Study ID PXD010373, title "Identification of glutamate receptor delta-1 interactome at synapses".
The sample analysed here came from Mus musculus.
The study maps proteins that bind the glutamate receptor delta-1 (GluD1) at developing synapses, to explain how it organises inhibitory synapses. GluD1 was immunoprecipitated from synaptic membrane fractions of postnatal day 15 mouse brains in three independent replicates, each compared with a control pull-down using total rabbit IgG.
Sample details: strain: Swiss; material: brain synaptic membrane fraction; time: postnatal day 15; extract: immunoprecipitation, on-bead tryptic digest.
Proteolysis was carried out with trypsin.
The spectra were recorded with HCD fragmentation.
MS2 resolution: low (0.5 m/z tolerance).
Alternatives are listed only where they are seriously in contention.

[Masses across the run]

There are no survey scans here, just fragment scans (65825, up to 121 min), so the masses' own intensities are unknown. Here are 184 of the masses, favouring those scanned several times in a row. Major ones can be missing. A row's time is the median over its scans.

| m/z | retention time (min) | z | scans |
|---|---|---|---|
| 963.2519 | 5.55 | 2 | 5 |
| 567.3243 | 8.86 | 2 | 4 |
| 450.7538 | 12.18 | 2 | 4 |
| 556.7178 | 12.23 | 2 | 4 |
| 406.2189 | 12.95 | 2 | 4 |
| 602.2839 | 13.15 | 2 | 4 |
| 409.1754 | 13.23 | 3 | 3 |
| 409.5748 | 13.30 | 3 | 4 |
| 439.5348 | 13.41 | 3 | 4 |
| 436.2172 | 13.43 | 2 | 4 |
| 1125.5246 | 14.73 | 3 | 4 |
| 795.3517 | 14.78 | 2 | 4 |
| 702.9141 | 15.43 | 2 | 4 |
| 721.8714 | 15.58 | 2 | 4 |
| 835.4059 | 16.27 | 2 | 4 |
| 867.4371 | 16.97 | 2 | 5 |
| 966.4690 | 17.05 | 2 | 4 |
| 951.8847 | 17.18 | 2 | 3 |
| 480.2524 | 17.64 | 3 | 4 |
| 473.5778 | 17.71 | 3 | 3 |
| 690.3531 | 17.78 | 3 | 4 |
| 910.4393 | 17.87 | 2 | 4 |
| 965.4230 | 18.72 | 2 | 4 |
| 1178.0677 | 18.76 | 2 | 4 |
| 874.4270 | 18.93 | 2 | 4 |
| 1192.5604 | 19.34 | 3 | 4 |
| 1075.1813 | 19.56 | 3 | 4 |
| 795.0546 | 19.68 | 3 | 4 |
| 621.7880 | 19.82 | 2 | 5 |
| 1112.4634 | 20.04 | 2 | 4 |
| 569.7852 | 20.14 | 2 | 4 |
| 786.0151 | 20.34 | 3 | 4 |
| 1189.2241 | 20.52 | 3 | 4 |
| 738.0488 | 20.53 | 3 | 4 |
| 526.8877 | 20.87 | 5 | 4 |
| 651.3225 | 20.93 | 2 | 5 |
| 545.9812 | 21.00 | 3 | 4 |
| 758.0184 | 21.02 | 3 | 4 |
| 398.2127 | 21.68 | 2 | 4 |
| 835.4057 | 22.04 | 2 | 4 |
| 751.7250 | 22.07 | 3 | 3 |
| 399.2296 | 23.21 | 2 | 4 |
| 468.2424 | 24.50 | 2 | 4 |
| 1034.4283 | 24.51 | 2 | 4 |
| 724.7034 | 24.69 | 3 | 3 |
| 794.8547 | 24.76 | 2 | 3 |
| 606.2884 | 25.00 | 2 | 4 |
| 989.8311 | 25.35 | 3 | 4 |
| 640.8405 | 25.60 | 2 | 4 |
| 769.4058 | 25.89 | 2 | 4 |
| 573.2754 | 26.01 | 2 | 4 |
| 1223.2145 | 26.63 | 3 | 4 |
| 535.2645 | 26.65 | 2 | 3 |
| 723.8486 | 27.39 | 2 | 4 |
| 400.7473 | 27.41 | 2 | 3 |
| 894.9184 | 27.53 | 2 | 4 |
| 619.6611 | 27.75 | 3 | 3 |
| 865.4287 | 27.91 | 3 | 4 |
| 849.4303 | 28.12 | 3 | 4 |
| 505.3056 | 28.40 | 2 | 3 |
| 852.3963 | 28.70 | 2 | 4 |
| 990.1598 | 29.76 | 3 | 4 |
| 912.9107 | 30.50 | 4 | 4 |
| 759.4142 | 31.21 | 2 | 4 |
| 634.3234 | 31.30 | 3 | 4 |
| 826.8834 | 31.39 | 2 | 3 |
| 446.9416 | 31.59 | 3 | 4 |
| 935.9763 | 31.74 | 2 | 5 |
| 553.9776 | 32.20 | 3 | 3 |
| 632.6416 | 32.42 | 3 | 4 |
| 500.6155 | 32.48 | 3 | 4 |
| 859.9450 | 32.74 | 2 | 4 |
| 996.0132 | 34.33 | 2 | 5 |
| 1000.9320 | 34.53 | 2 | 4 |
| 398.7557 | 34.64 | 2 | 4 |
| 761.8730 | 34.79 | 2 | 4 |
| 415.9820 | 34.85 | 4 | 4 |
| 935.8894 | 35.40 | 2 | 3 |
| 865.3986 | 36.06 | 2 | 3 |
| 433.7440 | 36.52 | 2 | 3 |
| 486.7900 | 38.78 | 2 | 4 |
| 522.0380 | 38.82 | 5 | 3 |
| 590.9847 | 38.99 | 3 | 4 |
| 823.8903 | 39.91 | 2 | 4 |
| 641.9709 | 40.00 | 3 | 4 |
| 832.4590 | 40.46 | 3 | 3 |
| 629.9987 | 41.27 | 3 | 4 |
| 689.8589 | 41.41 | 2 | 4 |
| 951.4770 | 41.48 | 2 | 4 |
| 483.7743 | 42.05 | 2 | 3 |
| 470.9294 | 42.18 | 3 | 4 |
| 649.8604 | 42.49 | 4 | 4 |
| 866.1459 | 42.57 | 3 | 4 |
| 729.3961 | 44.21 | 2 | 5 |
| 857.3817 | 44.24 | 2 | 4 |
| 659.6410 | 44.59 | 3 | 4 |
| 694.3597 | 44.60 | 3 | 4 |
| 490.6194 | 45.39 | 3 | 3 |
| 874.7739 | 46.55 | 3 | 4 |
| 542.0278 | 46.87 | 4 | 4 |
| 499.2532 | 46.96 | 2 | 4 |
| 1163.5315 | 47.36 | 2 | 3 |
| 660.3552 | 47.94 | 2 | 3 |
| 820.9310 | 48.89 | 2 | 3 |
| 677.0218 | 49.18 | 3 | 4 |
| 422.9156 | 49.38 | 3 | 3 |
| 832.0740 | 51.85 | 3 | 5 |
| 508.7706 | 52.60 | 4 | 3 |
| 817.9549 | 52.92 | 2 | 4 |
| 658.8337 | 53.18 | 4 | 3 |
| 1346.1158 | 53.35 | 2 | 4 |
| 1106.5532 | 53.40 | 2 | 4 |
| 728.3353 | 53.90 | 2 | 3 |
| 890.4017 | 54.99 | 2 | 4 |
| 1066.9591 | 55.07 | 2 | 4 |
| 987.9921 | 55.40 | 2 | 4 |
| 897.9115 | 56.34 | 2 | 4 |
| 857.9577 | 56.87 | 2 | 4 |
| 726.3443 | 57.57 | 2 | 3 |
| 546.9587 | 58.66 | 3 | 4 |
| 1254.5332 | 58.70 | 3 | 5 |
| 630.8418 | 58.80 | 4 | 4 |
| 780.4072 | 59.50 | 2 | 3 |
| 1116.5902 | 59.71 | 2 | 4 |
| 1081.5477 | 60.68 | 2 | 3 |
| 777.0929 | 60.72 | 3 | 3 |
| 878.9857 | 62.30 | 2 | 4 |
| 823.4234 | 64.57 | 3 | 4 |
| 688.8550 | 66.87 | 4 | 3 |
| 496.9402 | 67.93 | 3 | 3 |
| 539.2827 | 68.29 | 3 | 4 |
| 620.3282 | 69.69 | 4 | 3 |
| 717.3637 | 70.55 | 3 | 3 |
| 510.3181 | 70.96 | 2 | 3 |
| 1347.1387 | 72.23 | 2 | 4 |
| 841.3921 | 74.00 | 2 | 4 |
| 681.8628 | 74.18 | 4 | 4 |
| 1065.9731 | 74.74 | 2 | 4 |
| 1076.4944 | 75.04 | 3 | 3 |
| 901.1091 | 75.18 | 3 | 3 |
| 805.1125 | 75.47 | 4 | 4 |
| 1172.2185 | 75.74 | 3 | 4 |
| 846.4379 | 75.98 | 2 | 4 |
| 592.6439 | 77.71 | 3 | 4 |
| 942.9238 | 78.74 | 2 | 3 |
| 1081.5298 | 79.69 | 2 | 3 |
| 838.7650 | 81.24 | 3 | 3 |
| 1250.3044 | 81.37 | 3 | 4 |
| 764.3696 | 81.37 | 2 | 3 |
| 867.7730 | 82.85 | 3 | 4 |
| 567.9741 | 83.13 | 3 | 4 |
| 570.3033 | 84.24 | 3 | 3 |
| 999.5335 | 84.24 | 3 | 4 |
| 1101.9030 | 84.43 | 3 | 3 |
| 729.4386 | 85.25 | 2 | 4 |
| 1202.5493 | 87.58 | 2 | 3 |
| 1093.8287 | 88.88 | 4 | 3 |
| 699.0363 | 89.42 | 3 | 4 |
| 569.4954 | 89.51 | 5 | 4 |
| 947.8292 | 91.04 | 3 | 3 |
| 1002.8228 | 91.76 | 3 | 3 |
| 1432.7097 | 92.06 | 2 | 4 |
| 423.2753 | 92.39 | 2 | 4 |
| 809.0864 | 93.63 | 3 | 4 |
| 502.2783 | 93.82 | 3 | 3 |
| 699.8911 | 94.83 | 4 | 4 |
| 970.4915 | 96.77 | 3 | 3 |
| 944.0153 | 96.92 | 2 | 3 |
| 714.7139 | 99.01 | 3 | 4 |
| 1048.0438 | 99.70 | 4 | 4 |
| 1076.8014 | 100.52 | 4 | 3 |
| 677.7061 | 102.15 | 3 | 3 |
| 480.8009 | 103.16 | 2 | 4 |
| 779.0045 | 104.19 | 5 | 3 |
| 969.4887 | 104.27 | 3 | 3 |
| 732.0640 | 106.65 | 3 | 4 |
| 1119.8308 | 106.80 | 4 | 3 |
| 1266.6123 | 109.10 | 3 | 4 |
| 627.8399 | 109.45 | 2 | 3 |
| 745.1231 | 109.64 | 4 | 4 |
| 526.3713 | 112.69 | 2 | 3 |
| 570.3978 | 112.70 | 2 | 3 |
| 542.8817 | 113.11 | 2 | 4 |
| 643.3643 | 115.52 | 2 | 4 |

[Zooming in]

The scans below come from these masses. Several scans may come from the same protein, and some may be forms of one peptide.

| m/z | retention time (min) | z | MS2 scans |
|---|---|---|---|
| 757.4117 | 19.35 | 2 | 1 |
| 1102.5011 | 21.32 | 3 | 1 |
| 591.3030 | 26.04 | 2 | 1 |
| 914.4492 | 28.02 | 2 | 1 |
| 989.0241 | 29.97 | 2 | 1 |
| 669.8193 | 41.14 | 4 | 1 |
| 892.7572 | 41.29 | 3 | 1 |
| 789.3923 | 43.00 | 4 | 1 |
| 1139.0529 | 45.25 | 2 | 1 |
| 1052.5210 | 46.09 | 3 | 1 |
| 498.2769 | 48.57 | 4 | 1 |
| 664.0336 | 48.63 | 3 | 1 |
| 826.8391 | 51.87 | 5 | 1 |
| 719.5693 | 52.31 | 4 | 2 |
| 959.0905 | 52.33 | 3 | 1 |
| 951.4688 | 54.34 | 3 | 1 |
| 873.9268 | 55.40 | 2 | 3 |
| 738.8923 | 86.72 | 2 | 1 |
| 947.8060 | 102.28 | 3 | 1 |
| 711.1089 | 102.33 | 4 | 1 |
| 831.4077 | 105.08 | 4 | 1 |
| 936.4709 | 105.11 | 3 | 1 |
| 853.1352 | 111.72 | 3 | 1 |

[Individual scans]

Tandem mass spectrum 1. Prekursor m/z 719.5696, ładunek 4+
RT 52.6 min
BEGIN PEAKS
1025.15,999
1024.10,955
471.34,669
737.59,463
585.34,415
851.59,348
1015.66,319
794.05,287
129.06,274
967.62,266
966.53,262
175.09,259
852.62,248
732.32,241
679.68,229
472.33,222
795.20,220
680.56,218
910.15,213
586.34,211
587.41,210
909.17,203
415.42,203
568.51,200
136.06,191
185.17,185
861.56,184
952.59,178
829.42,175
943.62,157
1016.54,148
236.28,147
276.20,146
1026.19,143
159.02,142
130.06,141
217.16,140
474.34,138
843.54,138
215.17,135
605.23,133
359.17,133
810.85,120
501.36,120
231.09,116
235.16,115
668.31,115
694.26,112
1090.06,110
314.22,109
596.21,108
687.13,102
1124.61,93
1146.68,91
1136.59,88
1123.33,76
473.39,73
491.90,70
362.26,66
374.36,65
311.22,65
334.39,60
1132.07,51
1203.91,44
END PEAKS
Peak labels: 175.09 y1, 374.36 y3, 471.34 y4, 236.28 y4^2, 585.34 y5, 732.32 y6, 829.42 y7, 415.42 y7^2, 311.22 b2, 694.26 b5, 737.59 b11^2, 491.90 b11^3, 794.05 b12^2, 851.59 b13^2, 909.17 b14^2, 966.53 b15^2, 1024.10 b16^2, 1025.15 y17-18^2, 136.06 imm. Y, 472.33 y4 13C, 586.34 y5 13C
Peptide call: YFINRDRDYDDIDDDDPFNPQAR
ID confidence: secure, 99%
Source protein: Protein tweety homolog 2 (Ttyh2, Q3TH73)

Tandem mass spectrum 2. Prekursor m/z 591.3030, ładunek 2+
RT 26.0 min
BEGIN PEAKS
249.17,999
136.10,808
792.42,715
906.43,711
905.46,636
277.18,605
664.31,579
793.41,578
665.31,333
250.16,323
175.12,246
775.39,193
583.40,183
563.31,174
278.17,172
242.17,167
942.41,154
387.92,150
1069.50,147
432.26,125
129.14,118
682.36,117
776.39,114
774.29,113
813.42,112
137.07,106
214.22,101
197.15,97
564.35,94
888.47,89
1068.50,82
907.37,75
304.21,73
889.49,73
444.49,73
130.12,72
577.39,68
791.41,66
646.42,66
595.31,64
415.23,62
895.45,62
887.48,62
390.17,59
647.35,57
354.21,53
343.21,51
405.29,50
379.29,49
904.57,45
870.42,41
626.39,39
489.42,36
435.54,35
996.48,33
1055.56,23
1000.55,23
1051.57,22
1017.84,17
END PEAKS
Peak labels: 175.12 y1, 304.21 y2, 432.26 y3, 563.31 y4, 664.31 y5, 792.42 y6, 905.46 y7, 1068.50 y8, 277.18 b2, 390.17 b3, 415.23 y3-17, 646.42 y5-18, 774.29 y6-18, 775.39 y6-17, 387.92 y6-18^2, 887.48 y7-18, 888.47 y7-17, 1051.57 y8-17, 249.17 a2, 136.10 imm. Y, 776.39 y6-17 13C
Peptide call: LYIQTMQER
ID confidence: secure, 99%
Source protein: Rho guanine nucleotide exchange factor 12 (Arhgef12, Q8R4H2)

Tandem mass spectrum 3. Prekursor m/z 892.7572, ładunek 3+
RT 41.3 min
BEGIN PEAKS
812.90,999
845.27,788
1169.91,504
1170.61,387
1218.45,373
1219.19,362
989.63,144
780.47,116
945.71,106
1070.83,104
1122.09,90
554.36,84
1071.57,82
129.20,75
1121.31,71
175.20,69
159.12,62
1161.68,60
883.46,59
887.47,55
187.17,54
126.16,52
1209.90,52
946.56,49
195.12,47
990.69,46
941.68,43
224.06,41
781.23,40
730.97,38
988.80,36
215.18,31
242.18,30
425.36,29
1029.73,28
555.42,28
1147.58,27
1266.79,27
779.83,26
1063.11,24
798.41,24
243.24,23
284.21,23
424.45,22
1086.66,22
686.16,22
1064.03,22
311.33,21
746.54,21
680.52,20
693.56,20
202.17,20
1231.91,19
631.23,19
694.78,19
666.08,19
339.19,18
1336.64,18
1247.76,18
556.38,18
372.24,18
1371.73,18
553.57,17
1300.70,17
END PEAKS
Peak labels: 175.20 y1, 425.36 y3, 554.36 y4, 945.71 y16^2, 1070.83 y18^2, 1121.31 y19^2, 1169.91 y20^2, 780.47 y20^3, 1218.45 y21^2, 1266.79 y22^2, 242.18 b3, 339.19 b4, 224.06 b3-18, 555.42 y4 13C
Peptide call: GSPPPTYSPSMRPTYMSVADEHLR
ID confidence: probable, 90%
Source protein: Protein tweety homolog 2 (Ttyh2, Q3TH73)

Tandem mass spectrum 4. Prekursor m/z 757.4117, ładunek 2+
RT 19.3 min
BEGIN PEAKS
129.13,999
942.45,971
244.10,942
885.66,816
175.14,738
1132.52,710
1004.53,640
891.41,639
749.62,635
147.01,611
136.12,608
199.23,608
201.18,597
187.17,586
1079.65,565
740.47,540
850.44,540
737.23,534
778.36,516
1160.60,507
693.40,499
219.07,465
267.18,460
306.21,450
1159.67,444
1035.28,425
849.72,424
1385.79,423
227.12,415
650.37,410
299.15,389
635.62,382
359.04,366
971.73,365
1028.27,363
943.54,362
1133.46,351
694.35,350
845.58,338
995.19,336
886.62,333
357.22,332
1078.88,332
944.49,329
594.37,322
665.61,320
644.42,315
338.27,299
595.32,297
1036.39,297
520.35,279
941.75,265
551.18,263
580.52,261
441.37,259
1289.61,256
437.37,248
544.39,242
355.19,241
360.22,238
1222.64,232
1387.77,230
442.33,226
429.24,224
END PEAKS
Peak labels: 175.14 y1, 306.21 y2, 650.37 y5, 778.36 y6, 891.41 y7, 1004.53 y8, 1132.52 y9, 1385.79 y12, 693.40 y12^2, 1079.65 b10, 437.37 y7-18^2, 1133.46 y9 13C
Peptide call: KGPVQLIQQSEMR
ID confidence: secure, 99%
Source protein: BTB/POZ domain-containing protein KCTD16 (Kctd16, Q5DTY9)

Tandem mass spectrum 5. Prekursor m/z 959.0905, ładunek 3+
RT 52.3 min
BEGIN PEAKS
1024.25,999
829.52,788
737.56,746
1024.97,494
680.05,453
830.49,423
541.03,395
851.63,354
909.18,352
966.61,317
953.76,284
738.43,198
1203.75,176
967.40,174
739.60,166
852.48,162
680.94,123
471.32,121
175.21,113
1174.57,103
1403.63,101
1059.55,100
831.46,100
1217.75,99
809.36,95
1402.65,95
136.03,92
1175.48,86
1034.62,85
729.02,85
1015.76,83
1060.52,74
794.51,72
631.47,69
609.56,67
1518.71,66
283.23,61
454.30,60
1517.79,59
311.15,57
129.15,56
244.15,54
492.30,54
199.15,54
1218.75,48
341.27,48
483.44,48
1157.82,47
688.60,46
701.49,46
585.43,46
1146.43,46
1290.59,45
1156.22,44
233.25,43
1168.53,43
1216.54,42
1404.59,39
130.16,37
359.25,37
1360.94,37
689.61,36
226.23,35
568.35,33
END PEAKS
Same neutral mass as scan 1, in a different charge state and at about the same time. Shared peaks include that scan's b13^2, b14^2, b15^2, b16^2, y1, y4, y5 and y7.
Peak labels: 175.21 y1, 471.32 y4, 585.43 y5, 829.52 y7, 1059.55 y9, 1174.57 y10, 1402.65 y12, 1517.79 y13, 311.15 b2, 809.36 b6, 483.44 b7^2, 541.03 b8^2, 680.05 b10^2, 737.56 b11^2, 851.63 b13^2, 909.18 b14^2, 966.61 b15^2, 1024.25 b16^2, 454.30 y4-17, 568.35 y5-17, 1024.97 y17-18^2, 1217.75 y20-18^2, 283.23 a2, 830.49 y7 13C, 1060.52 y9 13C, 1175.48 y10 13C, 1403.63 y12 13C, 1518.71 y13 13C
Peptide call: YFINRDRDYDDIDDDDPFNPQAR
ID confidence: secure, 99%
Source protein: Protein tweety homolog 2 (Ttyh2, Q3TH73)

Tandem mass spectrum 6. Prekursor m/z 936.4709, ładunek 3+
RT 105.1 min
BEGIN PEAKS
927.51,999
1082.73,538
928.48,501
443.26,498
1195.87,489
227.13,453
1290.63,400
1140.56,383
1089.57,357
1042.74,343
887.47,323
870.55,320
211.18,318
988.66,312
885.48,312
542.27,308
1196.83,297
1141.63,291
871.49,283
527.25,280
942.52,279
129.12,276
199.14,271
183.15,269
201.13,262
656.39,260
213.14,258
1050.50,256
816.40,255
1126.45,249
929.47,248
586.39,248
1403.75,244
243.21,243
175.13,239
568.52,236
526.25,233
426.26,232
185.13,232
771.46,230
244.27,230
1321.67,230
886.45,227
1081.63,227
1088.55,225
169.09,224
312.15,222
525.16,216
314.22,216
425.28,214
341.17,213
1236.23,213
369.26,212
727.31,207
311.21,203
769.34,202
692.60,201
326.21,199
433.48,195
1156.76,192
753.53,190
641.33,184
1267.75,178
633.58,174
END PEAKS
Peak labels: 175.13 y1, 586.39 y4, 870.55 y7, 927.51 y8, 1140.56 y10, 443.26 b5, 542.27 b6, 753.53 b8, 227.13 b2-17, 425.28 b5-18, 426.26 b5-17, 928.48 y8 13C, 1141.63 y10 13C
Peptide call: DQGAAVPNSFPEVIELNVGGQVYFTR
ID confidence: probable, 90%
Source protein: BTB/POZ domain-containing protein KCTD16 (Kctd16, Q5DTY9)

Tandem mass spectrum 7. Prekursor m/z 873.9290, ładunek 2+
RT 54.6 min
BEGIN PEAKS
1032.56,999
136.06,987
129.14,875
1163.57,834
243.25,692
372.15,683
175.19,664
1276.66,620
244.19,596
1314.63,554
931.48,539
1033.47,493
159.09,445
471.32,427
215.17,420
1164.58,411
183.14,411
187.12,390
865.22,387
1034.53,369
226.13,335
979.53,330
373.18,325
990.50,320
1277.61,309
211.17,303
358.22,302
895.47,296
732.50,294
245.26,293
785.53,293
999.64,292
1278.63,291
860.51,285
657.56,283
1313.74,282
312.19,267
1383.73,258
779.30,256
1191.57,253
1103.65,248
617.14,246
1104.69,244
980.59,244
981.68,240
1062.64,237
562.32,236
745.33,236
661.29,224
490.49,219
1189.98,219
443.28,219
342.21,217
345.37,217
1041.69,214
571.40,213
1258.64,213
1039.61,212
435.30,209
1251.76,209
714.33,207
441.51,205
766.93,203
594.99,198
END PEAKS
Peak labels: 175.19 y1, 562.32 y4, 661.29 y5, 732.50 y6, 860.51 y7, 931.48 y8, 1032.56 y9, 1163.57 y10, 1276.66 y11, 243.25 b2, 372.15 b3, 471.32 b4, 1314.63 b12, 714.33 y6-18, 1258.64 y11-18, 215.17 a2, 443.28 a4, 865.22 precursor-18^2, 1033.47 y9 13C, 1164.58 y10 13C, 1277.61 y11 13C
Peptide call: IEEVLMTAQAVEEER
ID confidence: secure, 99%
Source protein: Rho guanine nucleotide exchange factor 12 (Arhgef12, Q8R4H2)

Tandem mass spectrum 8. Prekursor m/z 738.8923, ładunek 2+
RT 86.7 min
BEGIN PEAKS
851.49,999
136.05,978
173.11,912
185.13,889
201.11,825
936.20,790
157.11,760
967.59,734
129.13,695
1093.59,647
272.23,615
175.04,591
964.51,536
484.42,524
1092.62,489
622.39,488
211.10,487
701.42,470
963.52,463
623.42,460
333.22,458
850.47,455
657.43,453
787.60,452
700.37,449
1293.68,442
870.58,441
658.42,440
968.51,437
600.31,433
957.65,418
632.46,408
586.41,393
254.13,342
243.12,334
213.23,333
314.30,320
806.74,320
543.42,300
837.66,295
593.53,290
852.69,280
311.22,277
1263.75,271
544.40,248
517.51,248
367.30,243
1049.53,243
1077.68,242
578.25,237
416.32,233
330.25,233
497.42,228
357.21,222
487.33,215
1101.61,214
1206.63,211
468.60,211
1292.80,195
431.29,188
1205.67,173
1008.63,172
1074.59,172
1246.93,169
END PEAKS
Peak labels: 333.22 y2, 622.39 y5, 850.47 y7, 963.52 y8, 1092.62 y9, 1205.67 y10, 1292.80 y11, 185.13 b2, 272.23 b3, 129.13 y1-18, 1074.59 y9-18, 254.13 b3-18, 367.30 b4-18, 837.66 b8-18, 157.11 a2, 357.21 a4
Peptide call: ALSIELLDTGMWK
ID confidence: secure, 99%
Source protein: NACHT and WD repeat domain-containing protein 2 (Nwd2, Q6P5U7)

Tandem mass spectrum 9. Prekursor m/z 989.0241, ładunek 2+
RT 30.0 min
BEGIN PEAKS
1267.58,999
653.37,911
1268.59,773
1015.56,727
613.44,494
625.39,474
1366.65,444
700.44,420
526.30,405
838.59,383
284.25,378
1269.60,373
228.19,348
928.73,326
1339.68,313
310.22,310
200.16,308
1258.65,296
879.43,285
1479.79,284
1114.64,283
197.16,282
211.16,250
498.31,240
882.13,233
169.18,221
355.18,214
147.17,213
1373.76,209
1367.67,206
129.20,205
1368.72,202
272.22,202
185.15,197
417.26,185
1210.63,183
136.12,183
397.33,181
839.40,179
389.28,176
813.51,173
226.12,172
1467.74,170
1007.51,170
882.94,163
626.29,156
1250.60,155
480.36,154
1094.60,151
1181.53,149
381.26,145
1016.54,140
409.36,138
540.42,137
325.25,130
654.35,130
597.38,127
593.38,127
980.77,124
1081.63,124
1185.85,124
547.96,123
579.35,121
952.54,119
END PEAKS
Peak labels: 147.17 y1, 389.28 y3, 526.30 y4, 625.39 y5, 952.54 y8, 1081.63 y9, 1210.63 y10, 1267.58 y11, 1366.65 y12, 1479.79 y13, 882.13 y16^2, 498.31 b5, 1250.60 y11-17, 197.16 b2-18, 284.25 b3-18, 381.26 b4-18, 480.36 b5-18, 593.38 b6-18, 1007.51 b10-18, 838.59 y7 or y15^2, 626.29 y5 13C, 1268.59 y11 13C, 1367.67 y12 13C
Peptide call: ITSPVLVGEENNVVHNQK
ID confidence: secure, 99%
Source protein: Rho guanine nucleotide exchange factor 12 (Arhgef12, Q8R4H2)

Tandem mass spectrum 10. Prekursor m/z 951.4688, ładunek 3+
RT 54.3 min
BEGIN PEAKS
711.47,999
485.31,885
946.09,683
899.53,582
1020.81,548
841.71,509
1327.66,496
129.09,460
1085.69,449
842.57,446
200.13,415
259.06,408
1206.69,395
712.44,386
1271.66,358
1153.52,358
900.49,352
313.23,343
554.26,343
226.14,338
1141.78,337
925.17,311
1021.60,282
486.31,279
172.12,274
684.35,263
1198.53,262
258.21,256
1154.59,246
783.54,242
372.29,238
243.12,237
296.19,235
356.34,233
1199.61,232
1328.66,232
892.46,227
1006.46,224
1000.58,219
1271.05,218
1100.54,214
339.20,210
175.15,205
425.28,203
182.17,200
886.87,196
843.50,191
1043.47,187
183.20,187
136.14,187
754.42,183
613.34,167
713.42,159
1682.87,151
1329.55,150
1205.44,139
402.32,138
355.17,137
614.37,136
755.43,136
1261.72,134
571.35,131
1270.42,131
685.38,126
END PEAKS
Peak labels: 485.31 y4, 243.12 y4^2, 614.37 y5, 711.47 y6, 356.34 y6^2, 899.53 y8, 1198.53 y11, 1327.66 y12, 841.71 y15^2, 1020.81 y19^2, 1141.78 y21^2, 1271.05 y23^2, 200.13 b2, 313.23 b3, 571.35 b5, 684.35 b6, 892.46 b16^2, 1006.46 b19^2, 129.09 y1-18, 258.21 y2-17, 1261.72 y23-18^2, 182.17 b2-18, 296.19 b3-17, 425.28 b4-17, 554.26 b5-17, 1153.52 b11-18, 754.42 b14-18^2, 172.12 a2, 486.31 y4 13C, 685.38 b6 13C, 712.44 y6 13C, 900.49 y8 13C, 1199.61 y11 13C, 1328.66 y12 13C
Peptide call: QAIEELEGTAEPKEEEAVGMPEPLQK
ID confidence: secure, 99%
Source protein: Rho guanine nucleotide exchange factor 40 (Arhgef40, Q3UPH7)

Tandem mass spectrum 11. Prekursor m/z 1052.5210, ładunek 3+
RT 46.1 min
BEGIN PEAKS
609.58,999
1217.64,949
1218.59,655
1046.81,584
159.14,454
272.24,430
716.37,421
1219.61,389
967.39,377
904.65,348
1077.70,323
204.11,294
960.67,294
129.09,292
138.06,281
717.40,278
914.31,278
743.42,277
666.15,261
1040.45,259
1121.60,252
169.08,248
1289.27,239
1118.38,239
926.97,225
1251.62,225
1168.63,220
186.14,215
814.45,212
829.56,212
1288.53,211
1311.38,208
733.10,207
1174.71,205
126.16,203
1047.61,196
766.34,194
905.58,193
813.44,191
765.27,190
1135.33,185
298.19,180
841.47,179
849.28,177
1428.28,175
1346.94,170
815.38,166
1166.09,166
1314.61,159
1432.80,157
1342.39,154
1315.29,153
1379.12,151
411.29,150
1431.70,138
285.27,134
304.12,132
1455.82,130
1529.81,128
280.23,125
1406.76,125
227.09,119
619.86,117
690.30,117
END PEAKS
Peak labels: -
Peptide call: not identified

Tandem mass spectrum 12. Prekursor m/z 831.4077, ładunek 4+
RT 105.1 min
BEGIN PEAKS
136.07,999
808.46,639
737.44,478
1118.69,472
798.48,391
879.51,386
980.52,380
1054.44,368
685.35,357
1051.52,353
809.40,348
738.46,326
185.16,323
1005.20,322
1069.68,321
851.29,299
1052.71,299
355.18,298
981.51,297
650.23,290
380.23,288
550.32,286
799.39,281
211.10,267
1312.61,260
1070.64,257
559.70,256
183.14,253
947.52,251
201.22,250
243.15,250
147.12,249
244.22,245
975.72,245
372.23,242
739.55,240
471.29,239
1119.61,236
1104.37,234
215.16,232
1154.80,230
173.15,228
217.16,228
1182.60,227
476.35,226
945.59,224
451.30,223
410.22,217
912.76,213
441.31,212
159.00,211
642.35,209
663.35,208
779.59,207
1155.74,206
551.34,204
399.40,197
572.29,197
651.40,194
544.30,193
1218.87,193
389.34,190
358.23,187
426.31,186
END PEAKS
Compared with scan 7, the neutral mass is about 1575.76 Da heavier. Recurring here: that scan's b2, b3 and b4.
Peak labels: 147.12 y1, 441.31 y3, 572.29 y4, 685.35 y5, 798.48 y6, 1005.20 y16^2, 1069.68 y17^2, 1118.69 y18^2, 1154.80 y19^2, 1218.87 y20^2, 243.15 b2, 372.23 b3, 471.29 b4, 879.51 y7-18, 215.16 a2, 136.07 imm. Y
Peptide call: IEEVLMTAQAVEEERSSTMQYVILMYMK
ID confidence: secure, 99%
Source protein: Rho guanine nucleotide exchange factor 12 (Arhgef12, Q8R4H2)

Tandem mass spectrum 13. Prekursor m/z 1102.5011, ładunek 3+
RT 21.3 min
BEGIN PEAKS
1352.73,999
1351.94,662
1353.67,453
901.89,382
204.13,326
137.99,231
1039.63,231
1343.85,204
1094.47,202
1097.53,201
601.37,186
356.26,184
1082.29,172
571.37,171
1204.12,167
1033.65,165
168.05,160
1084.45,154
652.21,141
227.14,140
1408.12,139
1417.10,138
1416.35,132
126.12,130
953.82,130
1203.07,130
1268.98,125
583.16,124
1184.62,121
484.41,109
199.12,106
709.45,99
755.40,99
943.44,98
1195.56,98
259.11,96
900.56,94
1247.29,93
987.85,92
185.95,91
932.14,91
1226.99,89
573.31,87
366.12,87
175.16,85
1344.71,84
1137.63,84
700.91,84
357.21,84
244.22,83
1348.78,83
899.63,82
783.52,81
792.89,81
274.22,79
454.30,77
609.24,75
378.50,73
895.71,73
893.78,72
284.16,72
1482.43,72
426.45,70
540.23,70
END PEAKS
Peak labels: -
Peptide call: unassigned

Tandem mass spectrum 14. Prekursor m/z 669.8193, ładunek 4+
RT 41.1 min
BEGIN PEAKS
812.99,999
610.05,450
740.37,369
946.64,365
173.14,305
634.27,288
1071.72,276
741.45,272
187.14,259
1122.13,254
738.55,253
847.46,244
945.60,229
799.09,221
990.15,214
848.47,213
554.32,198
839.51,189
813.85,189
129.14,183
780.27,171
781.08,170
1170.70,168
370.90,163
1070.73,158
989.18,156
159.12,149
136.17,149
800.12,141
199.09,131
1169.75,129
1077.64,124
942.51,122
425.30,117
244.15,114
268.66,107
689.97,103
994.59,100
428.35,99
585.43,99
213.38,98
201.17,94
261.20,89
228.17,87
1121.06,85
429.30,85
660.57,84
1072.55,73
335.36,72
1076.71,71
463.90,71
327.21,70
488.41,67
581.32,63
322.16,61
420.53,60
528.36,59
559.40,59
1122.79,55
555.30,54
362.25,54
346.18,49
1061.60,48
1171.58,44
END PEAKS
Same neutral mass as scan 3, at another charge and at about the same time. Recurring here: that scan's y3, y4, y16^2, y18^2, y19^2, y20^2 and y20^3.
Peak labels: 425.30 y3, 213.38 y3^2, 554.32 y4, 335.36 y5^2, 740.37 y6, 370.90 y6^2, 839.51 y7, 420.53 y7^2, 463.90 y8^2, 945.60 y16^2, 989.18 y17^2, 1070.73 y18^2, 1121.06 y19^2, 1169.75 y20^2, 780.27 y20^3, 1061.60 y18-18^2, 136.17 imm. Y, 555.30 y4 13C
Peptide call: GSPPPTYSPSMRPTYMSVADEHLR
ID confidence: probable, 90%
Source protein: Protein tweety homolog 2 (Ttyh2, Q3TH73)

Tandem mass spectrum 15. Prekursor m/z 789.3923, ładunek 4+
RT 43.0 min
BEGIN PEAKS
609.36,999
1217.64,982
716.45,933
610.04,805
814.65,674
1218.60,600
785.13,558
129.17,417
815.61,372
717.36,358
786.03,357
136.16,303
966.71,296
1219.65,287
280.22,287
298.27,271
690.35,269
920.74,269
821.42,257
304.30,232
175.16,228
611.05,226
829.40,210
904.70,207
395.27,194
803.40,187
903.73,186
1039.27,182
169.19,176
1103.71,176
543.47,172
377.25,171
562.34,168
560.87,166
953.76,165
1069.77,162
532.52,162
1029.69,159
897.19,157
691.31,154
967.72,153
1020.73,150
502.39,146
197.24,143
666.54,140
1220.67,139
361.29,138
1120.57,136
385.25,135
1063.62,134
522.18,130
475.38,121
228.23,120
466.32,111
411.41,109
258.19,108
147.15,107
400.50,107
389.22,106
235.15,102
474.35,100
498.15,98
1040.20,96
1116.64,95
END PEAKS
Peak labels: 175.16 y1, 304.30 y2, 716.45 y6, 829.40 y7, 1063.62 y9, 532.52 y9^2, 1120.57 y10, 560.87 y10^2, 1217.64 y11, 814.65 y15^2, 1039.27 y20^2, 1103.71 y21^2, 258.19 b2, 395.27 b3, 466.32 b4, 821.42 b8, 411.41 b8^2, 475.38 b9^2, 377.25 b3-18, 562.34 b5-18, 690.35 b7-18, 803.40 b8-18, 966.71 y28^3 or y8, 785.13 precursor-18^4, 136.16 imm. Y, 717.36 y6 13C, 1218.60 y11 13C
Peptide call: EQHANGALKEGDGGYPVTIPGPHLPVSEER
ID confidence: secure, 99%
Source protein: Rho guanine nucleotide exchange factor 12 (Arhgef12, Q8R4H2)

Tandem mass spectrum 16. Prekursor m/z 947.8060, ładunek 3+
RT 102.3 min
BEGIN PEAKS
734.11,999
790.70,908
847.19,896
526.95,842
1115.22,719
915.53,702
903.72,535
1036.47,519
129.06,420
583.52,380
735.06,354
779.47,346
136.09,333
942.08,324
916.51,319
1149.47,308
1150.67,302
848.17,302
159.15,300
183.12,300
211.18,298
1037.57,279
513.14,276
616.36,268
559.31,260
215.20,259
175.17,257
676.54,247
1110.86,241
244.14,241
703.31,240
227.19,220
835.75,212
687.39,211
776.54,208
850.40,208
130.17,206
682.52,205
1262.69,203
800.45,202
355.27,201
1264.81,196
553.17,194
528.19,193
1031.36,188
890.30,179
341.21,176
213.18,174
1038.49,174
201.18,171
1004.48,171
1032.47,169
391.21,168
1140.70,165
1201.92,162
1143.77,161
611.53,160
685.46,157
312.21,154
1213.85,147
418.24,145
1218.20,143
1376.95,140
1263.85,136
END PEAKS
Peak labels: 559.31 y5, 616.36 y6, 703.31 y7, 850.40 y8, 1036.47 y9, 1149.47 y10, 1262.69 y11, 136.09 b2^2, 687.39 b6, 800.45 b7, 915.53 b8, 526.95 b9^2, 583.52 b10^2, 676.54 b12^2, 734.11 b13^2, 790.70 b14^2, 847.19 b15^2, 903.72 b16^2, 129.06 a1 or y1-18, 942.08 precursor-18^3, 159.15 imm. W, 916.51 b8 13C, 1037.57 y9 13C, 1263.85 y11 13C
Peptide call: RNETSVIDHIGEDLLIWFSGPGEEK
ID confidence: secure, 99%
Source protein: Rho guanine nucleotide exchange factor 12 (Arhgef12, Q8R4H2)

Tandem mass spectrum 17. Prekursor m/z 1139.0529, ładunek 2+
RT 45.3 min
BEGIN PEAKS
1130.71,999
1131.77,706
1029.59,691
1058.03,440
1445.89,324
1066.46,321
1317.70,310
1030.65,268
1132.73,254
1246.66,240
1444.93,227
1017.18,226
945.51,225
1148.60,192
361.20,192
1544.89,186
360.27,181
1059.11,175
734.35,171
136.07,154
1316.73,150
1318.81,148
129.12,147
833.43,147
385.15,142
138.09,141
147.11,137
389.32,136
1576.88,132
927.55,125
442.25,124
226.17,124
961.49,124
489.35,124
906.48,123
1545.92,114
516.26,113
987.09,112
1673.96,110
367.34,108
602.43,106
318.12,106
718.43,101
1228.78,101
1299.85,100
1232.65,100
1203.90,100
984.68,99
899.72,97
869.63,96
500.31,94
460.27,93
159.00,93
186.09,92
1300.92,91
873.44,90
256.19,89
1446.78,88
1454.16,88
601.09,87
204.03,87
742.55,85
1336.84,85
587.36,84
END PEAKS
Peak labels: 147.11 y1, 360.27 y3, 489.35 y4, 602.43 y5, 873.44 y7, 1130.71 y10, 1316.73 y12, 1444.93 y13, 318.12 b3, 389.32 b4, 734.35 b7, 833.43 b8, 961.49 b9, 1066.46 b20^2, 129.12 y1-18, 587.36 b6-18, 361.20 a4, 1131.77 y10 13C
Peptide call: YGPASEEVQADSGIRDLENVK
ID confidence: secure, 99%
Source protein: Rho guanine nucleotide exchange factor 12 (Arhgef12, Q8R4H2)

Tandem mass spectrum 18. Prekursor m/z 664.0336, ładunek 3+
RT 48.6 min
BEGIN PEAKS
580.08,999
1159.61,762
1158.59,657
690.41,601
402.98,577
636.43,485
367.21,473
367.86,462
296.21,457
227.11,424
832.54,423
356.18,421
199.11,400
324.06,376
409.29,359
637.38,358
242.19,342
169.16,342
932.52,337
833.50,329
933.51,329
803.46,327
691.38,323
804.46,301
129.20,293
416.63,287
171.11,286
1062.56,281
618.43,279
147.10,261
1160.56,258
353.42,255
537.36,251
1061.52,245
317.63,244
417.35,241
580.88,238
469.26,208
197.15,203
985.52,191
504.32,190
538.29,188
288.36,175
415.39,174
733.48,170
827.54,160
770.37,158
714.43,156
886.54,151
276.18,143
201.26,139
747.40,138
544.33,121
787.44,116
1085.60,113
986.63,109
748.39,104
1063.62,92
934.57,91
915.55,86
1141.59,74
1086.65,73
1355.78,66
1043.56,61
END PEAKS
Peak labels: 147.10 y1, 276.18 y2, 504.32 y4, 690.41 y6, 803.46 y7, 932.52 y8, 1061.52 y9, 1158.59 y10, 580.08 y10^2, 296.21 b3, 409.29 b4, 537.36 b5, 636.43 b6, 733.48 b7, 367.21 b7^2, 832.54 b8, 129.20 y1-18, 915.55 y8-17, 1043.56 y9-18, 1141.59 y10-17, 618.43 b6-18, 691.38 y6 13C
Peptide call: SAHLKVPVPEEISVDLEK
ID confidence: secure, 99%
Source protein: Rho guanine nucleotide exchange factor 12 (Arhgef12, Q8R4H2)

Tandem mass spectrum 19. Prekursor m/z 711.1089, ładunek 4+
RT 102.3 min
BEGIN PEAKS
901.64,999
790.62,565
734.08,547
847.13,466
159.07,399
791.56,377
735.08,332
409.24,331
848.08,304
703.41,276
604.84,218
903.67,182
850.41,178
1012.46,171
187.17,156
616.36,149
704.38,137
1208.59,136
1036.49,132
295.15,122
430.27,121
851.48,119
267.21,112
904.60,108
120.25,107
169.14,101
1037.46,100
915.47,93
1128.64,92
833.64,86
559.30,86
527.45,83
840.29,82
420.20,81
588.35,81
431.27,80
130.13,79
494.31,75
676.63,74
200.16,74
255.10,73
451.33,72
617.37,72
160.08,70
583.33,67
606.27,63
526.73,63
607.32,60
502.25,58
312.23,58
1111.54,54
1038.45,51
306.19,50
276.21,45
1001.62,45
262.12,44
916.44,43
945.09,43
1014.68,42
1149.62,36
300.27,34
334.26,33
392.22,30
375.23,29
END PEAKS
Same neutral mass as scan 16, at another charge and at about the same time. The peaks in common include that scan's b15^2, b16^2, y5, y6, y7, y8, y9 and y10.
Peak labels: 276.21 y2, 559.30 y5, 616.36 y6, 703.41 y7, 850.41 y8, 1036.49 y9, 1149.62 y10, 588.35 b5, 915.47 b8, 526.73 b9^2, 583.33 b10^2, 676.63 b12^2, 734.08 b13^2, 790.62 b14^2, 847.13 b15^2, 903.67 b16^2, 130.13 y1-17, 120.25 imm. F, 159.07 imm. W, 617.37 y6 13C, 704.38 y7 13C, 851.48 y8 13C, 916.44 b8 13C, 1037.46 y9 13C
Peptide call: RNETSVIDHIGEDLLIWFSGPGEEK
ID confidence: secure, 99%
Source protein: Rho guanine nucleotide exchange factor 12 (Arhgef12, Q8R4H2)

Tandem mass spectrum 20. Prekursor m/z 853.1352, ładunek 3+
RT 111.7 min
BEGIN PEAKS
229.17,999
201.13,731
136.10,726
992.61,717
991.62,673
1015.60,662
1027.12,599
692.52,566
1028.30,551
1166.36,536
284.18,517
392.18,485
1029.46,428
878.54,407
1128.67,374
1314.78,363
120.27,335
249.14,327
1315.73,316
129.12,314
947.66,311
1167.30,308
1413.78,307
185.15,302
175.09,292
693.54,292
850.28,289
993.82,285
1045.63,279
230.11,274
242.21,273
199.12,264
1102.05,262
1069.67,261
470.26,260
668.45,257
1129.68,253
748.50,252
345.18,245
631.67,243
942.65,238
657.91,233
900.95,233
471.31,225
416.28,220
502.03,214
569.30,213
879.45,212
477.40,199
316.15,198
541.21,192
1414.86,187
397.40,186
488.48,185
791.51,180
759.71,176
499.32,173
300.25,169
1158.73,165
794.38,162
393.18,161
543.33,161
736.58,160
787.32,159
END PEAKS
Peak labels: 175.09 y1, 345.18 y3, 692.52 y6, 791.51 y7, 878.54 y8, 1015.60 y9, 1128.67 y10, 1314.78 y11, 657.91 y11^2, 1413.78 y12, 850.28 y14^2, 991.62 y16^2, 1027.12 y17^2, 229.17 b2, 392.18 b3, 1045.63 b8, 201.13 a2, 136.10 imm. Y, 393.18 b3 13C, 693.54 y6 13C, 879.45 y8 13C, 1129.68 y10 13C, 1315.73 y11 13C, 1414.86 y12 13C
Peptide call: VEYIAPWWVVWLHSVPHLGLR
ID confidence: secure, 99%
Source protein: Protein tweety homolog 2 (Ttyh2, Q3TH73)

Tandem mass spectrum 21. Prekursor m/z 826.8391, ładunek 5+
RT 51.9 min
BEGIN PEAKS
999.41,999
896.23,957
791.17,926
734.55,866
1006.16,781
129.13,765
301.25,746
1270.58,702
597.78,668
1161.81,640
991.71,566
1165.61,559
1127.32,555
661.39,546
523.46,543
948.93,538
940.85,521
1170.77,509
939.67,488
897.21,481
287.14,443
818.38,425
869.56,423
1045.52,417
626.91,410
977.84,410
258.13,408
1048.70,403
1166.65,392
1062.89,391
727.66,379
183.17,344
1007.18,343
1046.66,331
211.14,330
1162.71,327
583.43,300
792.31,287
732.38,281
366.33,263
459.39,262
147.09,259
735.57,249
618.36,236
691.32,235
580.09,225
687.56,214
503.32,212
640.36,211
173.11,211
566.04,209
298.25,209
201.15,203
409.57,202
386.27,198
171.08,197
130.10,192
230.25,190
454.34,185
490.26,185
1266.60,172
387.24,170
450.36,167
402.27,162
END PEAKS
Peak labels: 147.09 y1, 301.25 y3, 402.27 y4, 1165.61 y11, 583.43 y11^2, 734.55 y14^2, 896.23 y17^2, 939.67 y18^2, 948.93 y27^3, 991.71 y28^3, 503.32 b4, 618.36 b5, 818.38 b7, 409.57 b7^2, 459.39 b8^2, 1045.52 b10, 523.46 b10^2, 580.09 b11^2, 687.56 b13^2, 1006.16 b19^2, 1062.89 b20^2, 1127.32 b21^2, 1170.77 b22^2, 129.13 y1-18, 211.14 b2-18, 1266.60 b24-18^2, 201.15 a2, 366.33 b6^2 or b3, 1046.66 b10 13C, 1166.65 y11 13C
Peptide call: VEHHDLSVAGLQSPDRVLGLESPLISSKPQSHSLNTPGK
ID confidence: secure, 99%
Source protein: Rho guanine nucleotide exchange factor 12 (Arhgef12, Q8R4H2)

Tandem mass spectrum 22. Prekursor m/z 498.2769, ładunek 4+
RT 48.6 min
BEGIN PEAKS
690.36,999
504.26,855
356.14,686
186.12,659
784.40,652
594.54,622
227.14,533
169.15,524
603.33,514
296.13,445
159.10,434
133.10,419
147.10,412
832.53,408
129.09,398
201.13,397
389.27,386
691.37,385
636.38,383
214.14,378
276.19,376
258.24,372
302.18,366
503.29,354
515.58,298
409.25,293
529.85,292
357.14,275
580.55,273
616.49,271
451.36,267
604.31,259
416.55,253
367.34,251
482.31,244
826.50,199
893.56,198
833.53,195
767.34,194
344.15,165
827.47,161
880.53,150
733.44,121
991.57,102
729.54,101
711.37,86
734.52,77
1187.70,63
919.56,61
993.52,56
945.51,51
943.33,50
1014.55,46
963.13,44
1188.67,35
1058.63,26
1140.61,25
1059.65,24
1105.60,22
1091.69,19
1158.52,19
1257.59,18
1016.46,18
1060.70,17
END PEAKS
The same neutral mass as scan 18, in a different charge state and at about the same time. The peaks in common include that scan's b7, b7^2, b8, y1, y2, y4, y6 and y10.
Peak labels: 147.10 y1, 276.19 y2, 389.27 y3, 504.26 y4, 603.33 y5, 302.18 y5^2, 690.36 y6, 1158.52 y10, 1257.59 y11, 159.10 b2, 296.13 b3, 409.25 b4, 636.38 b6, 733.44 b7, 367.34 b7^2, 832.53 b8, 416.55 b8^2, 1058.63 b10, 529.85 b10^2, 1187.70 b11, 594.54 b11^2, 129.09 y1-18, 1140.61 y10-18, 604.31 y5 13C, 691.37 y6 13C, 833.53 b8 13C, 1188.67 b11 13C
Peptide call: SAHLKVPVPEEISVDLEK
ID confidence: secure, 99%
Source protein: Rho guanine nucleotide exchange factor 12 (Arhgef12, Q8R4H2)

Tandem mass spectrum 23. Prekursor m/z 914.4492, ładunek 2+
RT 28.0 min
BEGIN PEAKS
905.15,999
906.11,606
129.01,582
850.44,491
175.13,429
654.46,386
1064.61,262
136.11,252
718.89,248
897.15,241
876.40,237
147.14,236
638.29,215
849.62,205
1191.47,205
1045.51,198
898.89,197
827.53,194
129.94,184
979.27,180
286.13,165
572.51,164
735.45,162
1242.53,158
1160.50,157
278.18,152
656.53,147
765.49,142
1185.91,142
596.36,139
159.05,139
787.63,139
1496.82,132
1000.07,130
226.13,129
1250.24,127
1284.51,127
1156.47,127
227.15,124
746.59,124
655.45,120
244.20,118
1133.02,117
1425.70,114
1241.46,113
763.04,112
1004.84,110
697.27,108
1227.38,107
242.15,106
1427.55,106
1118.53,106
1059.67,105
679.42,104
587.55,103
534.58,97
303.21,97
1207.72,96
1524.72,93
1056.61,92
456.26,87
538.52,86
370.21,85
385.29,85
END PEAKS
Peak labels: 303.21 y2, 572.51 y5, 735.45 y6, 1064.61 y9, 654.46 y11^2, 718.89 y12^2, 850.44 b8, 1425.70 b13, 1524.72 b14, 763.04 b14^2, 286.13 y2-17, 385.29 y3-17, 244.20 b3-18, 147.14 a2, 175.13 y1 or b2, 905.15 precursor-18^2, 136.11 imm. Y
Peptide call: SSSEESRSEIYGLVQR selected as M+1
ID confidence: secure, 99%
Source protein: Rho guanine nucleotide exchange factor 12 (Arhgef12, Q8R4H2)

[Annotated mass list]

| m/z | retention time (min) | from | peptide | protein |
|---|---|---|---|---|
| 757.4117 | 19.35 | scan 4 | KGPVQLIQQSEMR | Kctd16 |
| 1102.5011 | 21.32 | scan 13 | unlabelled | - |
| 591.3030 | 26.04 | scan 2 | LYIQTMQER | Arhgef12 |
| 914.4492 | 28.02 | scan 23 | SSSEESRSEIYGLVQR selected as M+1 | Arhgef12 |
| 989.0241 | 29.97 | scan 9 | ITSPVLVGEENNVVHNQK | Arhgef12 |
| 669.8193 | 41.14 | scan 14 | GSPPPTYSPSMRPTYMSVADEHLR | Ttyh2 |
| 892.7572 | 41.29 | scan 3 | GSPPPTYSPSMRPTYMSVADEHLR | Ttyh2 |
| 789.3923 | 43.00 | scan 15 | EQHANGALKEGDGGYPVTIPGPHLPVSEER | Arhgef12 |
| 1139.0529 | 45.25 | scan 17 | YGPASEEVQADSGIRDLENVK | Arhgef12 |
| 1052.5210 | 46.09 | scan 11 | unlabelled | - |
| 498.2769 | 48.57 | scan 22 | SAHLKVPVPEEISVDLEK | Arhgef12 |
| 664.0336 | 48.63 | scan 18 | SAHLKVPVPEEISVDLEK | Arhgef12 |
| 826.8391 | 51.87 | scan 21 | VEHHDLSVAGLQSPDRVLGLESPLISSKPQSHSLNTPGK | Arhgef12 |
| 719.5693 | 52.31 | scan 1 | YFINRDRDYDDIDDDDPFNPQAR | Ttyh2 |
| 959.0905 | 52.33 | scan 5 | YFINRDRDYDDIDDDDPFNPQAR | Ttyh2 |
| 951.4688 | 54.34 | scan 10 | QAIEELEGTAEPKEEEAVGMPEPLQK | Arhgef40 |
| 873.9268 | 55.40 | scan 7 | IEEVLMTAQAVEEER | Arhgef12 |
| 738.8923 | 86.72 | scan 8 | ALSIELLDTGMWK | Nwd2 |
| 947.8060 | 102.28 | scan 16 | RNETSVIDHIGEDLLIWFSGPGEEK | Arhgef12 |
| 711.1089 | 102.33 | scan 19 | RNETSVIDHIGEDLLIWFSGPGEEK | Arhgef12 |
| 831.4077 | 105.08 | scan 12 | IEEVLMTAQAVEEERSSTMQYVILMYMK | Arhgef12 |
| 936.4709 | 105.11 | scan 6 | DQGAAVPNSFPEVIELNVGGQVYFTR | Kctd16 |
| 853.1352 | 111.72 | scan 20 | VEYIAPWWVVWLHSVPHLGLR | Ttyh2 |

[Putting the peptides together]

- Scans 1, 3, 5, 14 and 20: 3 peptides of Protein tweety homolog 2 (Ttyh2, Q3TH73). These scans cover residues 6-26, 416-438 and 503-526 of its 532 residues.
- Scans 2, 7, 9, 12, 15, 16, 17, 18, 19, 21, 22 and 23: 10 peptides of Rho guanine nucleotide exchange factor 12 (Arhgef12, Q8R4H2). These scans cover residues 56-71, 188-205, 433-450, 463-471, 526-553, 855-879, 1164-1202, 1218-1247 and 1284-1304 of its 1543 residues.
- Scans 4 and 6: 2 peptides of BTB/POZ domain-containing protein KCTD16 (Kctd16, Q5DTY9). These scans cover residues 14-39 and 347-359 of its 427 residues.